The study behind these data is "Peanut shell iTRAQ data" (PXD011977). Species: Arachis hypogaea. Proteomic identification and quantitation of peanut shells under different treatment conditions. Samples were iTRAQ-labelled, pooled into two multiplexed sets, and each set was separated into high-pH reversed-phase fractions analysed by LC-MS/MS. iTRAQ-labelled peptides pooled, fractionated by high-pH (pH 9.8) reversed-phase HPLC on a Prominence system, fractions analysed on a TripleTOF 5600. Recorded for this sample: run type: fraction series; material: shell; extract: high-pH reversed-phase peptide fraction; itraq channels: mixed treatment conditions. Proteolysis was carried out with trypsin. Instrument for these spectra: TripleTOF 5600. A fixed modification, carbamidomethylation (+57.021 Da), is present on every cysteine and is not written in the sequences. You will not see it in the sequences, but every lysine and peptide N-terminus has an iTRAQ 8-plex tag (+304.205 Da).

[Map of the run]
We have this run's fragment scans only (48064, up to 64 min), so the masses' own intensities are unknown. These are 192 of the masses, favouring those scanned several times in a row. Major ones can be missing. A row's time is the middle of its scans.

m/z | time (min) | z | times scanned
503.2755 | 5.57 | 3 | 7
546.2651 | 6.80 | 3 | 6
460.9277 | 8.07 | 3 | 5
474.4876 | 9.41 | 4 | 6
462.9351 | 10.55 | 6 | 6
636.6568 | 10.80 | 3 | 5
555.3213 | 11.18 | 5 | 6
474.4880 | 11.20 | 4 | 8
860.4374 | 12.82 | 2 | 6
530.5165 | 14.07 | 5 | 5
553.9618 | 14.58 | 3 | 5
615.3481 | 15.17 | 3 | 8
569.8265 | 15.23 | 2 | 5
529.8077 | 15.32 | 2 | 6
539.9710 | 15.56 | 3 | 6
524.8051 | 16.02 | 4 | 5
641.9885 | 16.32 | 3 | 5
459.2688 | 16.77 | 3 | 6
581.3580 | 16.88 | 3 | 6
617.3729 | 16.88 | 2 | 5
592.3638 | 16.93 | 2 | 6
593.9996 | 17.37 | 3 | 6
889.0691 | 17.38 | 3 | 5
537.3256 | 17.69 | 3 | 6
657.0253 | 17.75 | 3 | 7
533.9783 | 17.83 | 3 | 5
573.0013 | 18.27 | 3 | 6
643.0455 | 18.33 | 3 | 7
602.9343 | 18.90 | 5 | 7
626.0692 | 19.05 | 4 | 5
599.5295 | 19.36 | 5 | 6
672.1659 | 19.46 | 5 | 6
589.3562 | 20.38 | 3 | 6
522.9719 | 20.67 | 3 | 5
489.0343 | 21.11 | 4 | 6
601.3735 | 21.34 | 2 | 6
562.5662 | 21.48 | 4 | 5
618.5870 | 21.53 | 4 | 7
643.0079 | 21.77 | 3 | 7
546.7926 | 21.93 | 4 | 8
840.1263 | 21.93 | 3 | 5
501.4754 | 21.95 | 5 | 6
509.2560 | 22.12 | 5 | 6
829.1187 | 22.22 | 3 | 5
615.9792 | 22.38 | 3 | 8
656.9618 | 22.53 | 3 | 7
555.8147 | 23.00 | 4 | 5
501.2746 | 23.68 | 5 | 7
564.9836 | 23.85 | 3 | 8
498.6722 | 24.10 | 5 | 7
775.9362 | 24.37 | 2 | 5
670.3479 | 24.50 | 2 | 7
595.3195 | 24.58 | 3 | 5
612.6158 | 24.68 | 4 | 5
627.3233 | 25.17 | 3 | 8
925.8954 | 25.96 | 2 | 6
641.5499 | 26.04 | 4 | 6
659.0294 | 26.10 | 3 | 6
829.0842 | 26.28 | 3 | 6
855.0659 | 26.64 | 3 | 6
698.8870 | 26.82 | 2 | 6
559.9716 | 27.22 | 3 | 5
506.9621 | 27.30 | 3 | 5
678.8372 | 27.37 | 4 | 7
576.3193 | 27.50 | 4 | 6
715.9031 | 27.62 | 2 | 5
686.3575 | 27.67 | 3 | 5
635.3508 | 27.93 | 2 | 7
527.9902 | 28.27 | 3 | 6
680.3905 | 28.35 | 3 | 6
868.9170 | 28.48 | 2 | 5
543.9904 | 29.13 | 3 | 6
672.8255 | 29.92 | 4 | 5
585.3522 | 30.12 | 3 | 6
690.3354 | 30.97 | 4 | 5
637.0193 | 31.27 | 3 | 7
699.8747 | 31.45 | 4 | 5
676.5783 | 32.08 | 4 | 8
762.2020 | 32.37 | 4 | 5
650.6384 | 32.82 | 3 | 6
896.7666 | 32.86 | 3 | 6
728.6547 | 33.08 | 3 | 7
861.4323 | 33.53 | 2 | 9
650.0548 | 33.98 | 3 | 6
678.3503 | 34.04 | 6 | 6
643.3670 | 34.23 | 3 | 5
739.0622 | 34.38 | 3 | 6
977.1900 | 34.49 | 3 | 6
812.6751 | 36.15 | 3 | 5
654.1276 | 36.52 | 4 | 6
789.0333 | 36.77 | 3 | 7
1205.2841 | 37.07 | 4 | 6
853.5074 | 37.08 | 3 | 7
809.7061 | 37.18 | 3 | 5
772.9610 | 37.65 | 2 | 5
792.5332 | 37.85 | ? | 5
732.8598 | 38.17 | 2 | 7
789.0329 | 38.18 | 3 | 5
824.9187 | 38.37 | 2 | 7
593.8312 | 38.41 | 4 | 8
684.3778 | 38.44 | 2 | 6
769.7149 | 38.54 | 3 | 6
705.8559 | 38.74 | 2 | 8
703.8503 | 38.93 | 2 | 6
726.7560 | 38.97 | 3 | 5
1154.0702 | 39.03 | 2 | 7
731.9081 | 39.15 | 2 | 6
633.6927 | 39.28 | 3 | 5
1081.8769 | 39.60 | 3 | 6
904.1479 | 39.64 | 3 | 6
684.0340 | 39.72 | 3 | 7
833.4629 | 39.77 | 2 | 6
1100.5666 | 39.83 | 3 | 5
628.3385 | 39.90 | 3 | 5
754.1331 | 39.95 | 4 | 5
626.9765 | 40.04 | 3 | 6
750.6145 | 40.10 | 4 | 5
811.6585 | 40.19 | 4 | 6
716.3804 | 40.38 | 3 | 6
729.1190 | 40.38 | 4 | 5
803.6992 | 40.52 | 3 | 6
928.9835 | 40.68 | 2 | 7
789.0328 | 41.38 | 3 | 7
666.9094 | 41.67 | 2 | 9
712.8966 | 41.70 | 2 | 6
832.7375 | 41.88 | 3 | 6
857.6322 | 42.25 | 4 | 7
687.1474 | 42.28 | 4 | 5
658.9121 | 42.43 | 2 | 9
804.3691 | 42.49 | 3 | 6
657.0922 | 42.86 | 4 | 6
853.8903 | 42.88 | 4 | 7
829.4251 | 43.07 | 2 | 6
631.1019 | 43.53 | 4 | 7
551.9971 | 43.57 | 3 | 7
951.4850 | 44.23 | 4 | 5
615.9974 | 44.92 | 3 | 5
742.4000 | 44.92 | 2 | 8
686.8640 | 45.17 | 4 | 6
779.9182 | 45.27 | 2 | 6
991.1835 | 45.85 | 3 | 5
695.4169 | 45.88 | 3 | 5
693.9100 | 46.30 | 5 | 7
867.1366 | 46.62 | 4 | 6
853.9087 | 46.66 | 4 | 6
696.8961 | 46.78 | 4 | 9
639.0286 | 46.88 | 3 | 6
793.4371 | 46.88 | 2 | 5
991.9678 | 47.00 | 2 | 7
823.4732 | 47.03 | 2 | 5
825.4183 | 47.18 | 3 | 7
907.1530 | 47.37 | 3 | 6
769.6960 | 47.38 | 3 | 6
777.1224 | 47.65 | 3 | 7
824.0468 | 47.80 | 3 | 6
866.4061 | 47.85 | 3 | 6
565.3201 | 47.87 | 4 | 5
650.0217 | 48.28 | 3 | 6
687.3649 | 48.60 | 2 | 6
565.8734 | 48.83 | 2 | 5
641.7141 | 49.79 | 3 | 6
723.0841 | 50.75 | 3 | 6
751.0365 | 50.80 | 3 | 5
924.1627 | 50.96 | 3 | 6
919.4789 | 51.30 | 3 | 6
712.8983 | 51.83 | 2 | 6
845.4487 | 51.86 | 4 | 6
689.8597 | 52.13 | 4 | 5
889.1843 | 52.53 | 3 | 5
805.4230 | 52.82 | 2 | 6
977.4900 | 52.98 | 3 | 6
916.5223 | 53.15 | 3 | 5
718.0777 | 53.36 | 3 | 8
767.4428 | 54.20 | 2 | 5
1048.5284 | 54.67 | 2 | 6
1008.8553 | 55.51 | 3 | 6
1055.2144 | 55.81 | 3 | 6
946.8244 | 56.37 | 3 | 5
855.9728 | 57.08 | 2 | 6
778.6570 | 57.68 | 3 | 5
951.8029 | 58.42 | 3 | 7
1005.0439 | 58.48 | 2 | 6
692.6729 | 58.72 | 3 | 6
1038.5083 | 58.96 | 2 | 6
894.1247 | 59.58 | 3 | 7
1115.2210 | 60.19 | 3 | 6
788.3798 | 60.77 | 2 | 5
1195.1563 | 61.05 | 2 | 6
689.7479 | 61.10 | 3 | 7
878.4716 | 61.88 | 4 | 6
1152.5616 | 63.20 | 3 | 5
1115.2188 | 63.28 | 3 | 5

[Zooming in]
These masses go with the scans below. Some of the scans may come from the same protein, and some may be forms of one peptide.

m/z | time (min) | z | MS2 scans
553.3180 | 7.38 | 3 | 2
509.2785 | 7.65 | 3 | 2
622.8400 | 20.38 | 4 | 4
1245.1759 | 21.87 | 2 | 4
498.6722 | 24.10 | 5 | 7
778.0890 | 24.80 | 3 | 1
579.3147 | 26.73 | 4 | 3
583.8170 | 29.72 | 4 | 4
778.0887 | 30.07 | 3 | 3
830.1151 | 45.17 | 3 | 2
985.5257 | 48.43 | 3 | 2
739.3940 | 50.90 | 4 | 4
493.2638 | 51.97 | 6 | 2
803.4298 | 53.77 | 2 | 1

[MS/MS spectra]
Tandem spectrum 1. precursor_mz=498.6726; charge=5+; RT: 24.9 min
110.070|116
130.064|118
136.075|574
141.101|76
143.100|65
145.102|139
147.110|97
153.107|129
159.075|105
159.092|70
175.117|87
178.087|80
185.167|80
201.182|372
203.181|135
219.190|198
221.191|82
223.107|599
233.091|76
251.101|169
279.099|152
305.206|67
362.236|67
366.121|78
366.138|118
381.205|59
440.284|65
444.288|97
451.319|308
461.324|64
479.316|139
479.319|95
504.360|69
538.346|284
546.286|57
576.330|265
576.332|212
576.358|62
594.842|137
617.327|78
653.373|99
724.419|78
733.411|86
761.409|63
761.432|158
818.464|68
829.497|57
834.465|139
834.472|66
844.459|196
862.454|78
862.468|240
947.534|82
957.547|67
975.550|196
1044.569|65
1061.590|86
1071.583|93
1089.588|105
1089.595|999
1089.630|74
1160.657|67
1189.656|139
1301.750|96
Peak identities:
451.319,y1
538.346,y2
653.373,y3
724.419,y4
576.332,b2
761.432,b4
862.468,b5
975.550,b6
1089.595,b7
594.842,b8^2
1301.750,b9
844.459,b5-H2O
957.547,b6-H2O
1071.583,b7-H2O
834.472,a5
223.107,internal SY-CO
233.091,internal SY-H2O
251.101,internal SY
279.099,internal YD
440.284,internal LNVL
136.075,imm Y
Proposed sequence: RN[+0.9840]GQTLNVLVSYDAN[+0.9840]SK (confidence 85%)
Protein: Alpha-methyl-mannoside-specific lectin (Q70DJ5)

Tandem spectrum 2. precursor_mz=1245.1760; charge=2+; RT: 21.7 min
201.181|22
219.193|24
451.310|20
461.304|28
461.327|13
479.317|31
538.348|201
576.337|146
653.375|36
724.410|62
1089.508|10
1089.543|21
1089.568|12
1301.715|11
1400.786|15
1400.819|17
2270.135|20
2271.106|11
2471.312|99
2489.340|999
Same neutral mass as scan 1, at another charge, but 3 min earlier. Shared peaks include scan 1's b2, y1, y2, y3 and y4.
Peak identities:
451.310,y1
538.348,y2
653.375,y3
724.410,y4
1089.543,y7
1301.715,y9
576.337,b2
1400.819,b10
2489.340,p
Proposed sequence: RN[+0.9840]GQTLNVLVSYDAN[+0.9840]SK (confidence 85%)
Protein: Alpha-methyl-mannoside-specific lectin (Q70DJ5)

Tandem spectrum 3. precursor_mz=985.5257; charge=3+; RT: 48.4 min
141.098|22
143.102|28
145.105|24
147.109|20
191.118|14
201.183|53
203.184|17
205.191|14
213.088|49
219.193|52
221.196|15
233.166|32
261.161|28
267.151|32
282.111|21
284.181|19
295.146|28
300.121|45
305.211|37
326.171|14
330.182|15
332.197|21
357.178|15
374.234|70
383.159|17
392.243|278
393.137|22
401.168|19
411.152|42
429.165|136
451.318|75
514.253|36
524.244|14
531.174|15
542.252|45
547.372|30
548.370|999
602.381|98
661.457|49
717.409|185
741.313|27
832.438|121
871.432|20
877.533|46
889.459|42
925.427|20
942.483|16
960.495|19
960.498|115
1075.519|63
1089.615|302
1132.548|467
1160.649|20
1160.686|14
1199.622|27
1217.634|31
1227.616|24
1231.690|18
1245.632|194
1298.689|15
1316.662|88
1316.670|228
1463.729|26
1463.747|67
Peak identities:
451.318,y1
548.370,y2
661.457,y3
877.533,y5
1089.615,y7
1160.649,y8
1231.690,y9
392.243,b1
602.381,b3
717.409,b4
832.438,b5
889.459,b6
960.495,b7
1075.519,b8
1132.548,b9
1245.632,b10
1316.662,b11
1463.729,b12
942.483,b7-H2O
1227.616,b10-H2O
1217.634,a10
213.088,internal PD
233.166,internal FI-CO
261.161,internal FI
267.151,internal FF-CO
282.111,internal PDS-H2O
295.146,internal FF
300.121,internal PDS
326.171,internal PID
332.197,internal IAF
357.178,internal ADGI
401.168,internal IDN[+0.9840]G
429.165,internal PDSE
305.211,intact tag
Proposed sequence: SPIDN[+0.9840]GADGIAFFIAAPDSEIPK (confidence 99%)
Protein: Alpha-methyl-mannoside-specific lectin (Q70DJ5)

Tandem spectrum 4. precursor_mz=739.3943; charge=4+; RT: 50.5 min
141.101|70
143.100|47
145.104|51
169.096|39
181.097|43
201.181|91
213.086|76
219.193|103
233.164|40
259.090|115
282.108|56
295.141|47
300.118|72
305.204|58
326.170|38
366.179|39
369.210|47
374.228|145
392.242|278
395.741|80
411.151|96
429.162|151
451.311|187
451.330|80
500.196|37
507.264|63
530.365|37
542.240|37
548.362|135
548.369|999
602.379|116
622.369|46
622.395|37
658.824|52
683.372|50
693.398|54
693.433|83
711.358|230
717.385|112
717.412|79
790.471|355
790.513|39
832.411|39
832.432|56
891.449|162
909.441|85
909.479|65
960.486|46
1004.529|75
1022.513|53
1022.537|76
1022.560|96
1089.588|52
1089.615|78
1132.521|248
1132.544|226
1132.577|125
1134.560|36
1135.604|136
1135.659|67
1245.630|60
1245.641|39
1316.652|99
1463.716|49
Same neutral mass as scan 3, in a different charge state, but 2 min later. Recurring here: that scan's b7, b9, b10, b11, b12, y1, y2 and y7.
Peak identities:
451.311,y1
548.369,y2
790.513,y4
1089.615,y7
392.242,b1
602.379,b3
717.412,b4
832.432,b5
960.486,b7
1132.544,b9
1245.630,b10
1316.652,b11
1463.716,b12
282.108,internal PDS-H2O
300.118,internal PDS
326.170,internal PID
366.179,internal AFF
429.162,internal PDSE
542.240,internal PDSEI
Proposed sequence: SPIDN[+0.9840]GADGIAFFIAAPDSEIPK (confidence 99%)
Protein: Alpha-methyl-mannoside-specific lectin (Q70DJ5)

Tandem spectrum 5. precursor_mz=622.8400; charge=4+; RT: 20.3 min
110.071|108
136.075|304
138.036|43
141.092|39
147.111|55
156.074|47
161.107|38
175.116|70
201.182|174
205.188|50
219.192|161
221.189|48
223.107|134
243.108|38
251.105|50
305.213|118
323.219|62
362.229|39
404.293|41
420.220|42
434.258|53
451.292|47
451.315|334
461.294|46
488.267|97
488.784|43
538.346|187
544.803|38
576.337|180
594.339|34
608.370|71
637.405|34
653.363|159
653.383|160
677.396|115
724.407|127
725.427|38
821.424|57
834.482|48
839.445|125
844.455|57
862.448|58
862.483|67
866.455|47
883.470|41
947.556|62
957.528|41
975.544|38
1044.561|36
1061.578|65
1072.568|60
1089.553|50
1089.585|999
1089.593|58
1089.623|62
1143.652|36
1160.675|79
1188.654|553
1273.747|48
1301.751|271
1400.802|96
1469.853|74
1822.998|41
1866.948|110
Against scan 1, the neutral mass is about 1.00 Da lighter. Recurring here: scan 1's b2, b5, b6, b7, b9, y1 and y2.
Peak identities:
451.315,y1
538.346,y2
576.337,b2
862.448,b5
975.544,b6
1089.593,b7
1188.654,b8
1301.751,b9
1400.802,b10
883.470,b13^2
821.424,y5-NH3
844.455,b5-H2O
957.528,b6-H2O
1072.568,b7-NH3
1469.853,b11-H2O
947.556,a6
1273.747,a9
136.075,imm Y
305.213,intact tag
Proposed sequence: RN[+0.9840]GQTLNVLVSYDANSK (confidence 98%)
Protein: Alpha-methyl-mannoside-specific lectin (Q70DJ5)

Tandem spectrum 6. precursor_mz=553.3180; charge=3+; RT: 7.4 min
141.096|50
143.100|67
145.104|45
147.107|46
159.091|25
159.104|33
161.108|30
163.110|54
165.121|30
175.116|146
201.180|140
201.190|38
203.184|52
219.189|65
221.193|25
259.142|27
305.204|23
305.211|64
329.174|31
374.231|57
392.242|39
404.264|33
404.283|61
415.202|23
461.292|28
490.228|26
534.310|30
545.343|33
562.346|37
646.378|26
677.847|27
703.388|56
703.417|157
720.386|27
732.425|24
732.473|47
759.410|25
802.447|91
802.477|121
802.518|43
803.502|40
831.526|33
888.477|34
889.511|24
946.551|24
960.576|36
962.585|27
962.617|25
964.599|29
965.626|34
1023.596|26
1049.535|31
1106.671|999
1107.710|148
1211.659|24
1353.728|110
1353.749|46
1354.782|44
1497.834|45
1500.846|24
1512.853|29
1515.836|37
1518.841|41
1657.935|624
Peak identities:
175.116,y1
490.228,y3
1023.596,y5
392.242,b1
534.310,b3
1354.782,b7
1657.935,p
159.091,imm W
305.211,intact tag
Proposed sequence: SAATTKWER (confidence 90%)
Protein: Alpha-methyl-mannoside-specific lectin (Q70DJ5)

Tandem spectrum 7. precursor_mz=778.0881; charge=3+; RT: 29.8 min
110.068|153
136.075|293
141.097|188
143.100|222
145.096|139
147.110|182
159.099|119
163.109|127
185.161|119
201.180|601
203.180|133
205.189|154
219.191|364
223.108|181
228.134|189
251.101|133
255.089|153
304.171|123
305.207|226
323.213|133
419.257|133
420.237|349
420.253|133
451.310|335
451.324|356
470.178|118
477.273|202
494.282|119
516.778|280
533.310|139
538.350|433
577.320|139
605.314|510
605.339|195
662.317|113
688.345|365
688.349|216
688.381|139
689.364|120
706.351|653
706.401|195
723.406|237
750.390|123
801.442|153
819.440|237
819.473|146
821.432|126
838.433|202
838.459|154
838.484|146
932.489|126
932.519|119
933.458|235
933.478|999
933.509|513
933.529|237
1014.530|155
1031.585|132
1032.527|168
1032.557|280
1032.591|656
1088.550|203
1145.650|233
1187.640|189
Against scan 5, this peptide measures about 156.09 Da lighter. Recurring here: scan 5's y1 and y2. Shifted by that mass: that scan's b6 to 819.440 (b5 here), b7 to 933.509 (b6 here), b8 to 1032.557 (b7 here), b9 to 1145.650 (b8 here).
Peak identities:
451.324,y1
538.350,y2
838.459,y5
1088.550,y7
1187.640,y8
420.237,b1
605.314,b3
819.440,b5
933.509,b6
1032.557,b7
1145.650,b8
706.401,y4-NH3
821.432,y5-NH3
688.349,b4-H2O
801.442,b5-H2O
577.320,a3
136.075,imm Y
Proposed sequence: N[+0.9840]GQTLNVLVSYDANSK (confidence 90%); NGQ[+0.9840]TLNVLVSYDANSK (confidence 5%)
The doubt is over which residue is modified.
Protein: Alpha-methyl-mannoside-specific lectin (Q70DJ5)

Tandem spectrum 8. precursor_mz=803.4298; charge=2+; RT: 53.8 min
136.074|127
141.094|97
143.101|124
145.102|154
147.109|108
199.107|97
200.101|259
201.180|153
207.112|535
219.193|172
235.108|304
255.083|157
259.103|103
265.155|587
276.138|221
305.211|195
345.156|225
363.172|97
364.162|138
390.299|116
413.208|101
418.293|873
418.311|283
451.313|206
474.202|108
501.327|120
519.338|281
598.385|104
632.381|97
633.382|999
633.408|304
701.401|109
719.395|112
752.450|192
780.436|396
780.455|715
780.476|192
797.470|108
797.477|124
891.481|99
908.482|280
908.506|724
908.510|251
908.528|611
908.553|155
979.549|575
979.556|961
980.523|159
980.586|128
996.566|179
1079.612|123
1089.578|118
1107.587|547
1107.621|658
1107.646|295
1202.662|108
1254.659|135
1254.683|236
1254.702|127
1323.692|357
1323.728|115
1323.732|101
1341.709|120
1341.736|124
Peak identities:
265.155,y2
418.293,b1
519.338,b2
633.382,b3
780.455,b4
908.510,b5
979.549,b6
1107.621,b7
1254.683,b8
1341.709,b9
501.327,b2-H2O
891.481,b5-NH3
1089.578,b7-H2O
1323.692,b9-H2O
390.299,a1
1079.612,a7
305.211,intact tag
Proposed sequence: LTNFQAQFSFV (confidence 99%)
Protein: Alpha-methyl-mannoside-specific lectin (Q70DJ5)

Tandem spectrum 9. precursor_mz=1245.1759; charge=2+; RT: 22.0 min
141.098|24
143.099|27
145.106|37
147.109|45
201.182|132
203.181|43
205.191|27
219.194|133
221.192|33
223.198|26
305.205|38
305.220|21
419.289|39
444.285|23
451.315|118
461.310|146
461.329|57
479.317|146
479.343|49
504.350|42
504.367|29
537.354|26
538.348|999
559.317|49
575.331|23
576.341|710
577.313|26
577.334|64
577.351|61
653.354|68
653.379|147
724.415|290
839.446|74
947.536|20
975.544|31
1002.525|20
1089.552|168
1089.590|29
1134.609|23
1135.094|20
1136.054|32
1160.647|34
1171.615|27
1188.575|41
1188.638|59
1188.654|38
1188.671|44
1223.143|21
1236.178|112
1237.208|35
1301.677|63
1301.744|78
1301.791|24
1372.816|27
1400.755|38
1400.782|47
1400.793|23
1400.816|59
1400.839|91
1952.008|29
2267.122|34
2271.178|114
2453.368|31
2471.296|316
The same precursor as scan 2 and at about the same time. Recurring here: scan 2's b2, b10, y1, y2, y3, y4 and y7.
Peak identities:
451.315,y1
538.348,y2
653.379,y3
724.415,y4
839.446,y5
1089.552,y7
1301.677,y9
1400.755,y10
461.310,b1
576.341,b2
975.544,b6
1089.590,b7
1188.671,b8
1301.744,b9
1400.816,b10
1952.008,b15
559.317,b2-NH3
1171.615,b8-NH3
1372.816,a10
1236.178,p-H2O^2
Proposed sequence: RN[+0.9840]GQTLNVLVSYDAN[+0.9840]SK (confidence 98%)
Protein: Alpha-methyl-mannoside-specific lectin (Q70DJ5)

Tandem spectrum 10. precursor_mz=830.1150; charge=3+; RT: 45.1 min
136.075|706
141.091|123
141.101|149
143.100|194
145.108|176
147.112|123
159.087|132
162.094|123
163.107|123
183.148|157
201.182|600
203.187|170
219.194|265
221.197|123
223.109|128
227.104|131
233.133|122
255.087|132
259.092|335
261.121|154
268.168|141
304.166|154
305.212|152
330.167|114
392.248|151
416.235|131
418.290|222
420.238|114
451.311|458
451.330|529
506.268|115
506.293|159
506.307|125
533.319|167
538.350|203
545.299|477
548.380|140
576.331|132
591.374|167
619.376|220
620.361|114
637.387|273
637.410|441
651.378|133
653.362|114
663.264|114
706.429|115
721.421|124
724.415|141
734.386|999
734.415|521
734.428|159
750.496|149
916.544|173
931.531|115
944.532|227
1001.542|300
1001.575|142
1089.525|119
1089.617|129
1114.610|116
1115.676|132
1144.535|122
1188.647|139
Peak identities: none made
Proposed sequence: unassigned

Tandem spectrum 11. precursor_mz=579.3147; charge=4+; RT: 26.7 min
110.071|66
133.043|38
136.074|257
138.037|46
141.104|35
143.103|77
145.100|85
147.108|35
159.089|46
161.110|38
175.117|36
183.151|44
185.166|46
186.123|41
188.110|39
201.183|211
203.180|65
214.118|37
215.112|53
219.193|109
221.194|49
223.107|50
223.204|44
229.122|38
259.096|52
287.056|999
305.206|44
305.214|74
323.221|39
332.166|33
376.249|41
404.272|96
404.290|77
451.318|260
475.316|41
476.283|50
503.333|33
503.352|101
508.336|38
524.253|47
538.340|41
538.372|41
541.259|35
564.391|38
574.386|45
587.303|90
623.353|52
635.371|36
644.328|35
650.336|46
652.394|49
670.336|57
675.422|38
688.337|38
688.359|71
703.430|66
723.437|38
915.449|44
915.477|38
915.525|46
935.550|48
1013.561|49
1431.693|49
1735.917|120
Relative to scan 7, the neutral mass is about 18.01 Da lighter. Recurring here: scan 7's y1 and y2. Shifted by that mass: scan 7's b3 to 587.303, b6 to 915.477.
Peak identities:
451.318,y1
538.340,y2
652.394,y3
723.437,y4
476.283,b2
587.303,b3
688.359,b4
915.477,b6
635.371,y3-NH3
670.336,b4-H2O
136.074,imm Y
305.214,intact tag
Proposed sequence: NGQ[-17.0265]TLNVLVSYDANSK (confidence 65%); N[-17.0265]GQTLNVLVSYDANSK (confidence 10%)
The doubt is over which residue is modified.
Protein: Alpha-methyl-mannoside-specific lectin (Q70DJ5), if the peptide is right

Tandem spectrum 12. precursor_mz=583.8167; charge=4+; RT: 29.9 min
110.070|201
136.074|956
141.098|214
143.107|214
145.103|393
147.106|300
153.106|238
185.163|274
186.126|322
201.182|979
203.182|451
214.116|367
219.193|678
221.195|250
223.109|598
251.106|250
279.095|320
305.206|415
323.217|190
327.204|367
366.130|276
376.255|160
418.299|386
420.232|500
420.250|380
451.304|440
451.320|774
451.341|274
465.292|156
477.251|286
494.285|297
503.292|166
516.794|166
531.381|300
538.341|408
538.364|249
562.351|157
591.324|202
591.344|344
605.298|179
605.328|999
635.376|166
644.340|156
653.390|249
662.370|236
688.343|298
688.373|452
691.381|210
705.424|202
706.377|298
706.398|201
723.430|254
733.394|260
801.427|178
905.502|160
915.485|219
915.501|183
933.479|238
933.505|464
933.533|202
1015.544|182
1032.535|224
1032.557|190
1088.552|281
Same neutral mass as scan 7, in a different charge state and at about the same time. The peaks in common include scan 7's b1, b3, b6, b7, y1, y2 and y7.
Peak identities:
451.320,y1
538.341,y2
723.430,y4
1088.552,y7
420.232,b1
605.328,b3
706.377,b4
933.505,b6
1032.557,b7
635.376,y3-NH3
705.424,y4-H2O
706.398,y4-NH3
691.381,y10-H2O^2
688.343,b4-H2O
801.427,b5-H2O
915.485,b6-H2O
1015.544,b7-NH3
905.502,a6
327.204,internal LNV
366.130,internal SYD
136.074,imm Y
Proposed sequence: N[+0.9840]GQTLNVLVSYDANSK (confidence 98%)
Protein: Alpha-methyl-mannoside-specific lectin (Q70DJ5)

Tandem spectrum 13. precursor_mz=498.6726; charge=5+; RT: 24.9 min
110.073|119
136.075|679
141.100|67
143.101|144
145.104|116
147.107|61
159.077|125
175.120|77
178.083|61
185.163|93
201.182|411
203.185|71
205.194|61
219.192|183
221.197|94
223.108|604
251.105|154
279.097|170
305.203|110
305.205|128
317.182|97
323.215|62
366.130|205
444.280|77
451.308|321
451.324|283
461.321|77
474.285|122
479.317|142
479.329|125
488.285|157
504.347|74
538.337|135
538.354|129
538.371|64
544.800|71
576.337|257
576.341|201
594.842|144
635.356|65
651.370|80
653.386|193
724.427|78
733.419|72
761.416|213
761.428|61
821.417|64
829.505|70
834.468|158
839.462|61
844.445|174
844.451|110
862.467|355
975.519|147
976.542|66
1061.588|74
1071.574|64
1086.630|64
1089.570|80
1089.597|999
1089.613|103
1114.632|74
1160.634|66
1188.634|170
The same precursor as scan 1 and at about the same time. The peaks in common include that scan's b4, b5, b7, b8^2, y1, y2, y3 and y4.
Peak identities:
451.324,y1
538.354,y2
653.386,y3
724.427,y4
839.462,y5
1188.634,y8
461.321,b1
576.341,b2
317.182,b3^2
761.416,b4
862.467,b5
488.285,b6^2
1089.597,b7
594.842,b8^2
651.370,b9^2
635.356,y3-H2O
821.417,y5-H2O
844.451,b5-H2O
1071.574,b7-H2O
223.108,internal SY-CO
251.105,internal SY
279.097,internal YD
366.130,internal SYD
136.075,imm Y
Proposed sequence: RN[+0.9840]GQTLNVLVSYDAN[+0.9840]SK (confidence 95%)
Protein: Alpha-methyl-mannoside-specific lectin (Q70DJ5)

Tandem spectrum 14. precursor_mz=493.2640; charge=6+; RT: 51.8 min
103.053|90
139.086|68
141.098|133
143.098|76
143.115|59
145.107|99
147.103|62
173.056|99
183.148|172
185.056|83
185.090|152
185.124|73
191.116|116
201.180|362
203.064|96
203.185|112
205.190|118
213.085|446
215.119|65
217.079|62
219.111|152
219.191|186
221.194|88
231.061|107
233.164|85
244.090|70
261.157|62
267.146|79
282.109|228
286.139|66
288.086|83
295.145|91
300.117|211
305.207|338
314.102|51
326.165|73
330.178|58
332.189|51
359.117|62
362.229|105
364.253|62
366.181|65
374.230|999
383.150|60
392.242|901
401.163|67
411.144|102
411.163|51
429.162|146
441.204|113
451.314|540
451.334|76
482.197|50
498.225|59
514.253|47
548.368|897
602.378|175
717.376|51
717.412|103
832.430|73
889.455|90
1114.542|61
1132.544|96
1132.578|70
The same neutral mass as scan 4, in a different charge state. The peaks in common include that scan's b1, b3, b4, b5, b9, y1 and y2.
Peak identities:
451.314,y1
548.368,y2
392.242,b1
602.378,b3
717.412,b4
832.430,b5
889.455,b6
1132.544,b9
364.253,a1
244.090,internal N[+0.9840]GA
282.109,internal PDS-H2O
286.139,internal DGI
300.117,internal PDS
359.117,internal DN[+0.9840]GA
366.181,internal AFF
401.163,internal IDN[+0.9840]G
429.162,internal PDSE
Proposed sequence: SPIDN[+0.9840]GADGIAFFIAAPDSEIPK (confidence 90%)
Protein: Alpha-methyl-mannoside-specific lectin (Q70DJ5)

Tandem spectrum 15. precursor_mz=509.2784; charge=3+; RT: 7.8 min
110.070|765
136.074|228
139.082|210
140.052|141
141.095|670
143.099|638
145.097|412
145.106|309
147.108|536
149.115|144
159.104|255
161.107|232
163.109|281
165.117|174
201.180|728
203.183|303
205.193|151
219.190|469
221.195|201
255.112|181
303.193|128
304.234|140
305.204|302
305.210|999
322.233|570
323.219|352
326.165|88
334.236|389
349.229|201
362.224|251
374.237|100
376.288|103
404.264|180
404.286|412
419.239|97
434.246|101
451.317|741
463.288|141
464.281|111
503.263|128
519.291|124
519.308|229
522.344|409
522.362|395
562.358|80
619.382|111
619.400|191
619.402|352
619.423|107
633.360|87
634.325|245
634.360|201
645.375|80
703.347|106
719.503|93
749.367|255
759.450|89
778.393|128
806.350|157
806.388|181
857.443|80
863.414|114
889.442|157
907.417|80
Peak identities:
451.317,y1
522.362,y2
619.402,y3
404.286,b1
519.308,b2
634.325,b3
749.367,b4
806.388,b5
907.417,b6
376.288,a1
778.393,a5
Proposed sequence: VDDN[+0.9840]GTPAK (confidence 99%)
Protein: Alpha-methyl-mannoside-specific lectin (Q70DJ5)

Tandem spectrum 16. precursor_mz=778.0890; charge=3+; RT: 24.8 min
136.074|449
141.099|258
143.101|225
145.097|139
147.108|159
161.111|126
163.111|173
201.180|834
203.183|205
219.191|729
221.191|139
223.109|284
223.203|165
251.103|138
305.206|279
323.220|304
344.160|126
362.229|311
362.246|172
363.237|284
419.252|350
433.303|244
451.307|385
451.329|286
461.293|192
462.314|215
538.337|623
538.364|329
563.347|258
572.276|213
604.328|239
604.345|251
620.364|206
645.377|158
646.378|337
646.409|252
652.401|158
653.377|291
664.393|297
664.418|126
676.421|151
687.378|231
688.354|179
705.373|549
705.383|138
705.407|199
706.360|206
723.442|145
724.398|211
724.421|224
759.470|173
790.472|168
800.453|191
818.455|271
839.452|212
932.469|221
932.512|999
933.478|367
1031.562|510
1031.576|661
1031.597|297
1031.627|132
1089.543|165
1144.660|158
Compared with scan 1, this peptide measures about 157.08 Da lighter. Shared peaks include that scan's y3 and y4. Shifted by that mass: that scan's b2 to 419.252 (b1 here), b5 to 705.383 (b4 here), b6 to 818.455 (b5 here), b7 to 932.512 (b6 here), b9 to 1144.660 (b8 here).
Peak identities:
653.377,y3
724.421,y4
839.452,y5
1089.543,y7
419.252,b1
604.328,b3
705.383,b4
818.455,b5
932.512,b6
1031.576,b7
1144.660,b8
687.378,b4-H2O
688.354,b4-NH3
800.453,b5-H2O
790.472,a5
136.074,imm Y
Proposed sequence: NGQTLNVLVSYDAN[+0.9840]SK (confidence 95%)
Protein: Alpha-methyl-mannoside-specific lectin (Q70DJ5)

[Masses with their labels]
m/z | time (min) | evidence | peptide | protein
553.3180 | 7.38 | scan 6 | SAATTKWER | Alpha-methyl-mannoside-specific lectin (Q70DJ5)
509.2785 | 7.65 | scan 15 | VDDN[+0.9840]GTPAK | Alpha-methyl-mannoside-specific lectin (Q70DJ5)
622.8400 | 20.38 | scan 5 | RN[+0.9840]GQTLNVLVSYDANSK | Alpha-methyl-mannoside-specific lectin (Q70DJ5)
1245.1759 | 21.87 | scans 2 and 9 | RN[+0.9840]GQTLNVLVSYDAN[+0.9840]SK | Alpha-methyl-mannoside-specific lectin (Q70DJ5)
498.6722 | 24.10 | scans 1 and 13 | RN[+0.9840]GQTLNVLVSYDAN[+0.9840]SK | Alpha-methyl-mannoside-specific lectin (Q70DJ5)
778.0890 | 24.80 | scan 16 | NGQTLNVLVSYDAN[+0.9840]SK | Alpha-methyl-mannoside-specific lectin (Q70DJ5)
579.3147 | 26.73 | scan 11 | NGQ[-17.0265]TLNVLVSYDANSK (uncertain) | Alpha-methyl-mannoside-specific lectin (Q70DJ5), if the peptide is right
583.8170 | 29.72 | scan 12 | N[+0.9840]GQTLNVLVSYDANSK | Alpha-methyl-mannoside-specific lectin (Q70DJ5)
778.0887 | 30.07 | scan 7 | N[+0.9840]GQTLNVLVSYDANSK (site uncertain) | Alpha-methyl-mannoside-specific lectin (Q70DJ5)
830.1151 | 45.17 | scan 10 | unassigned | -
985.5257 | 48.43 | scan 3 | SPIDN[+0.9840]GADGIAFFIAAPDSEIPK | Alpha-methyl-mannoside-specific lectin (Q70DJ5)
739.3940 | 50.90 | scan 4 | SPIDN[+0.9840]GADGIAFFIAAPDSEIPK | Alpha-methyl-mannoside-specific lectin (Q70DJ5)
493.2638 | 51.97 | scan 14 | SPIDN[+0.9840]GADGIAFFIAAPDSEIPK | Alpha-methyl-mannoside-specific lectin (Q70DJ5)
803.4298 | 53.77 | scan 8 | LTNFQAQFSFV | Alpha-methyl-mannoside-specific lectin (Q70DJ5)

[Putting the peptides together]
- Scans 1, 2, 3, 4, 5, 6, 7, 8, 9, 12, 13, 14, 15 and 16: 6 peptides of Alpha-methyl-mannoside-specific lectin (Q70DJ5). These scans cover residues 64-72, 94-104, 107-129 and 184-209 of its 280 residues. Scan 11 may belong here too.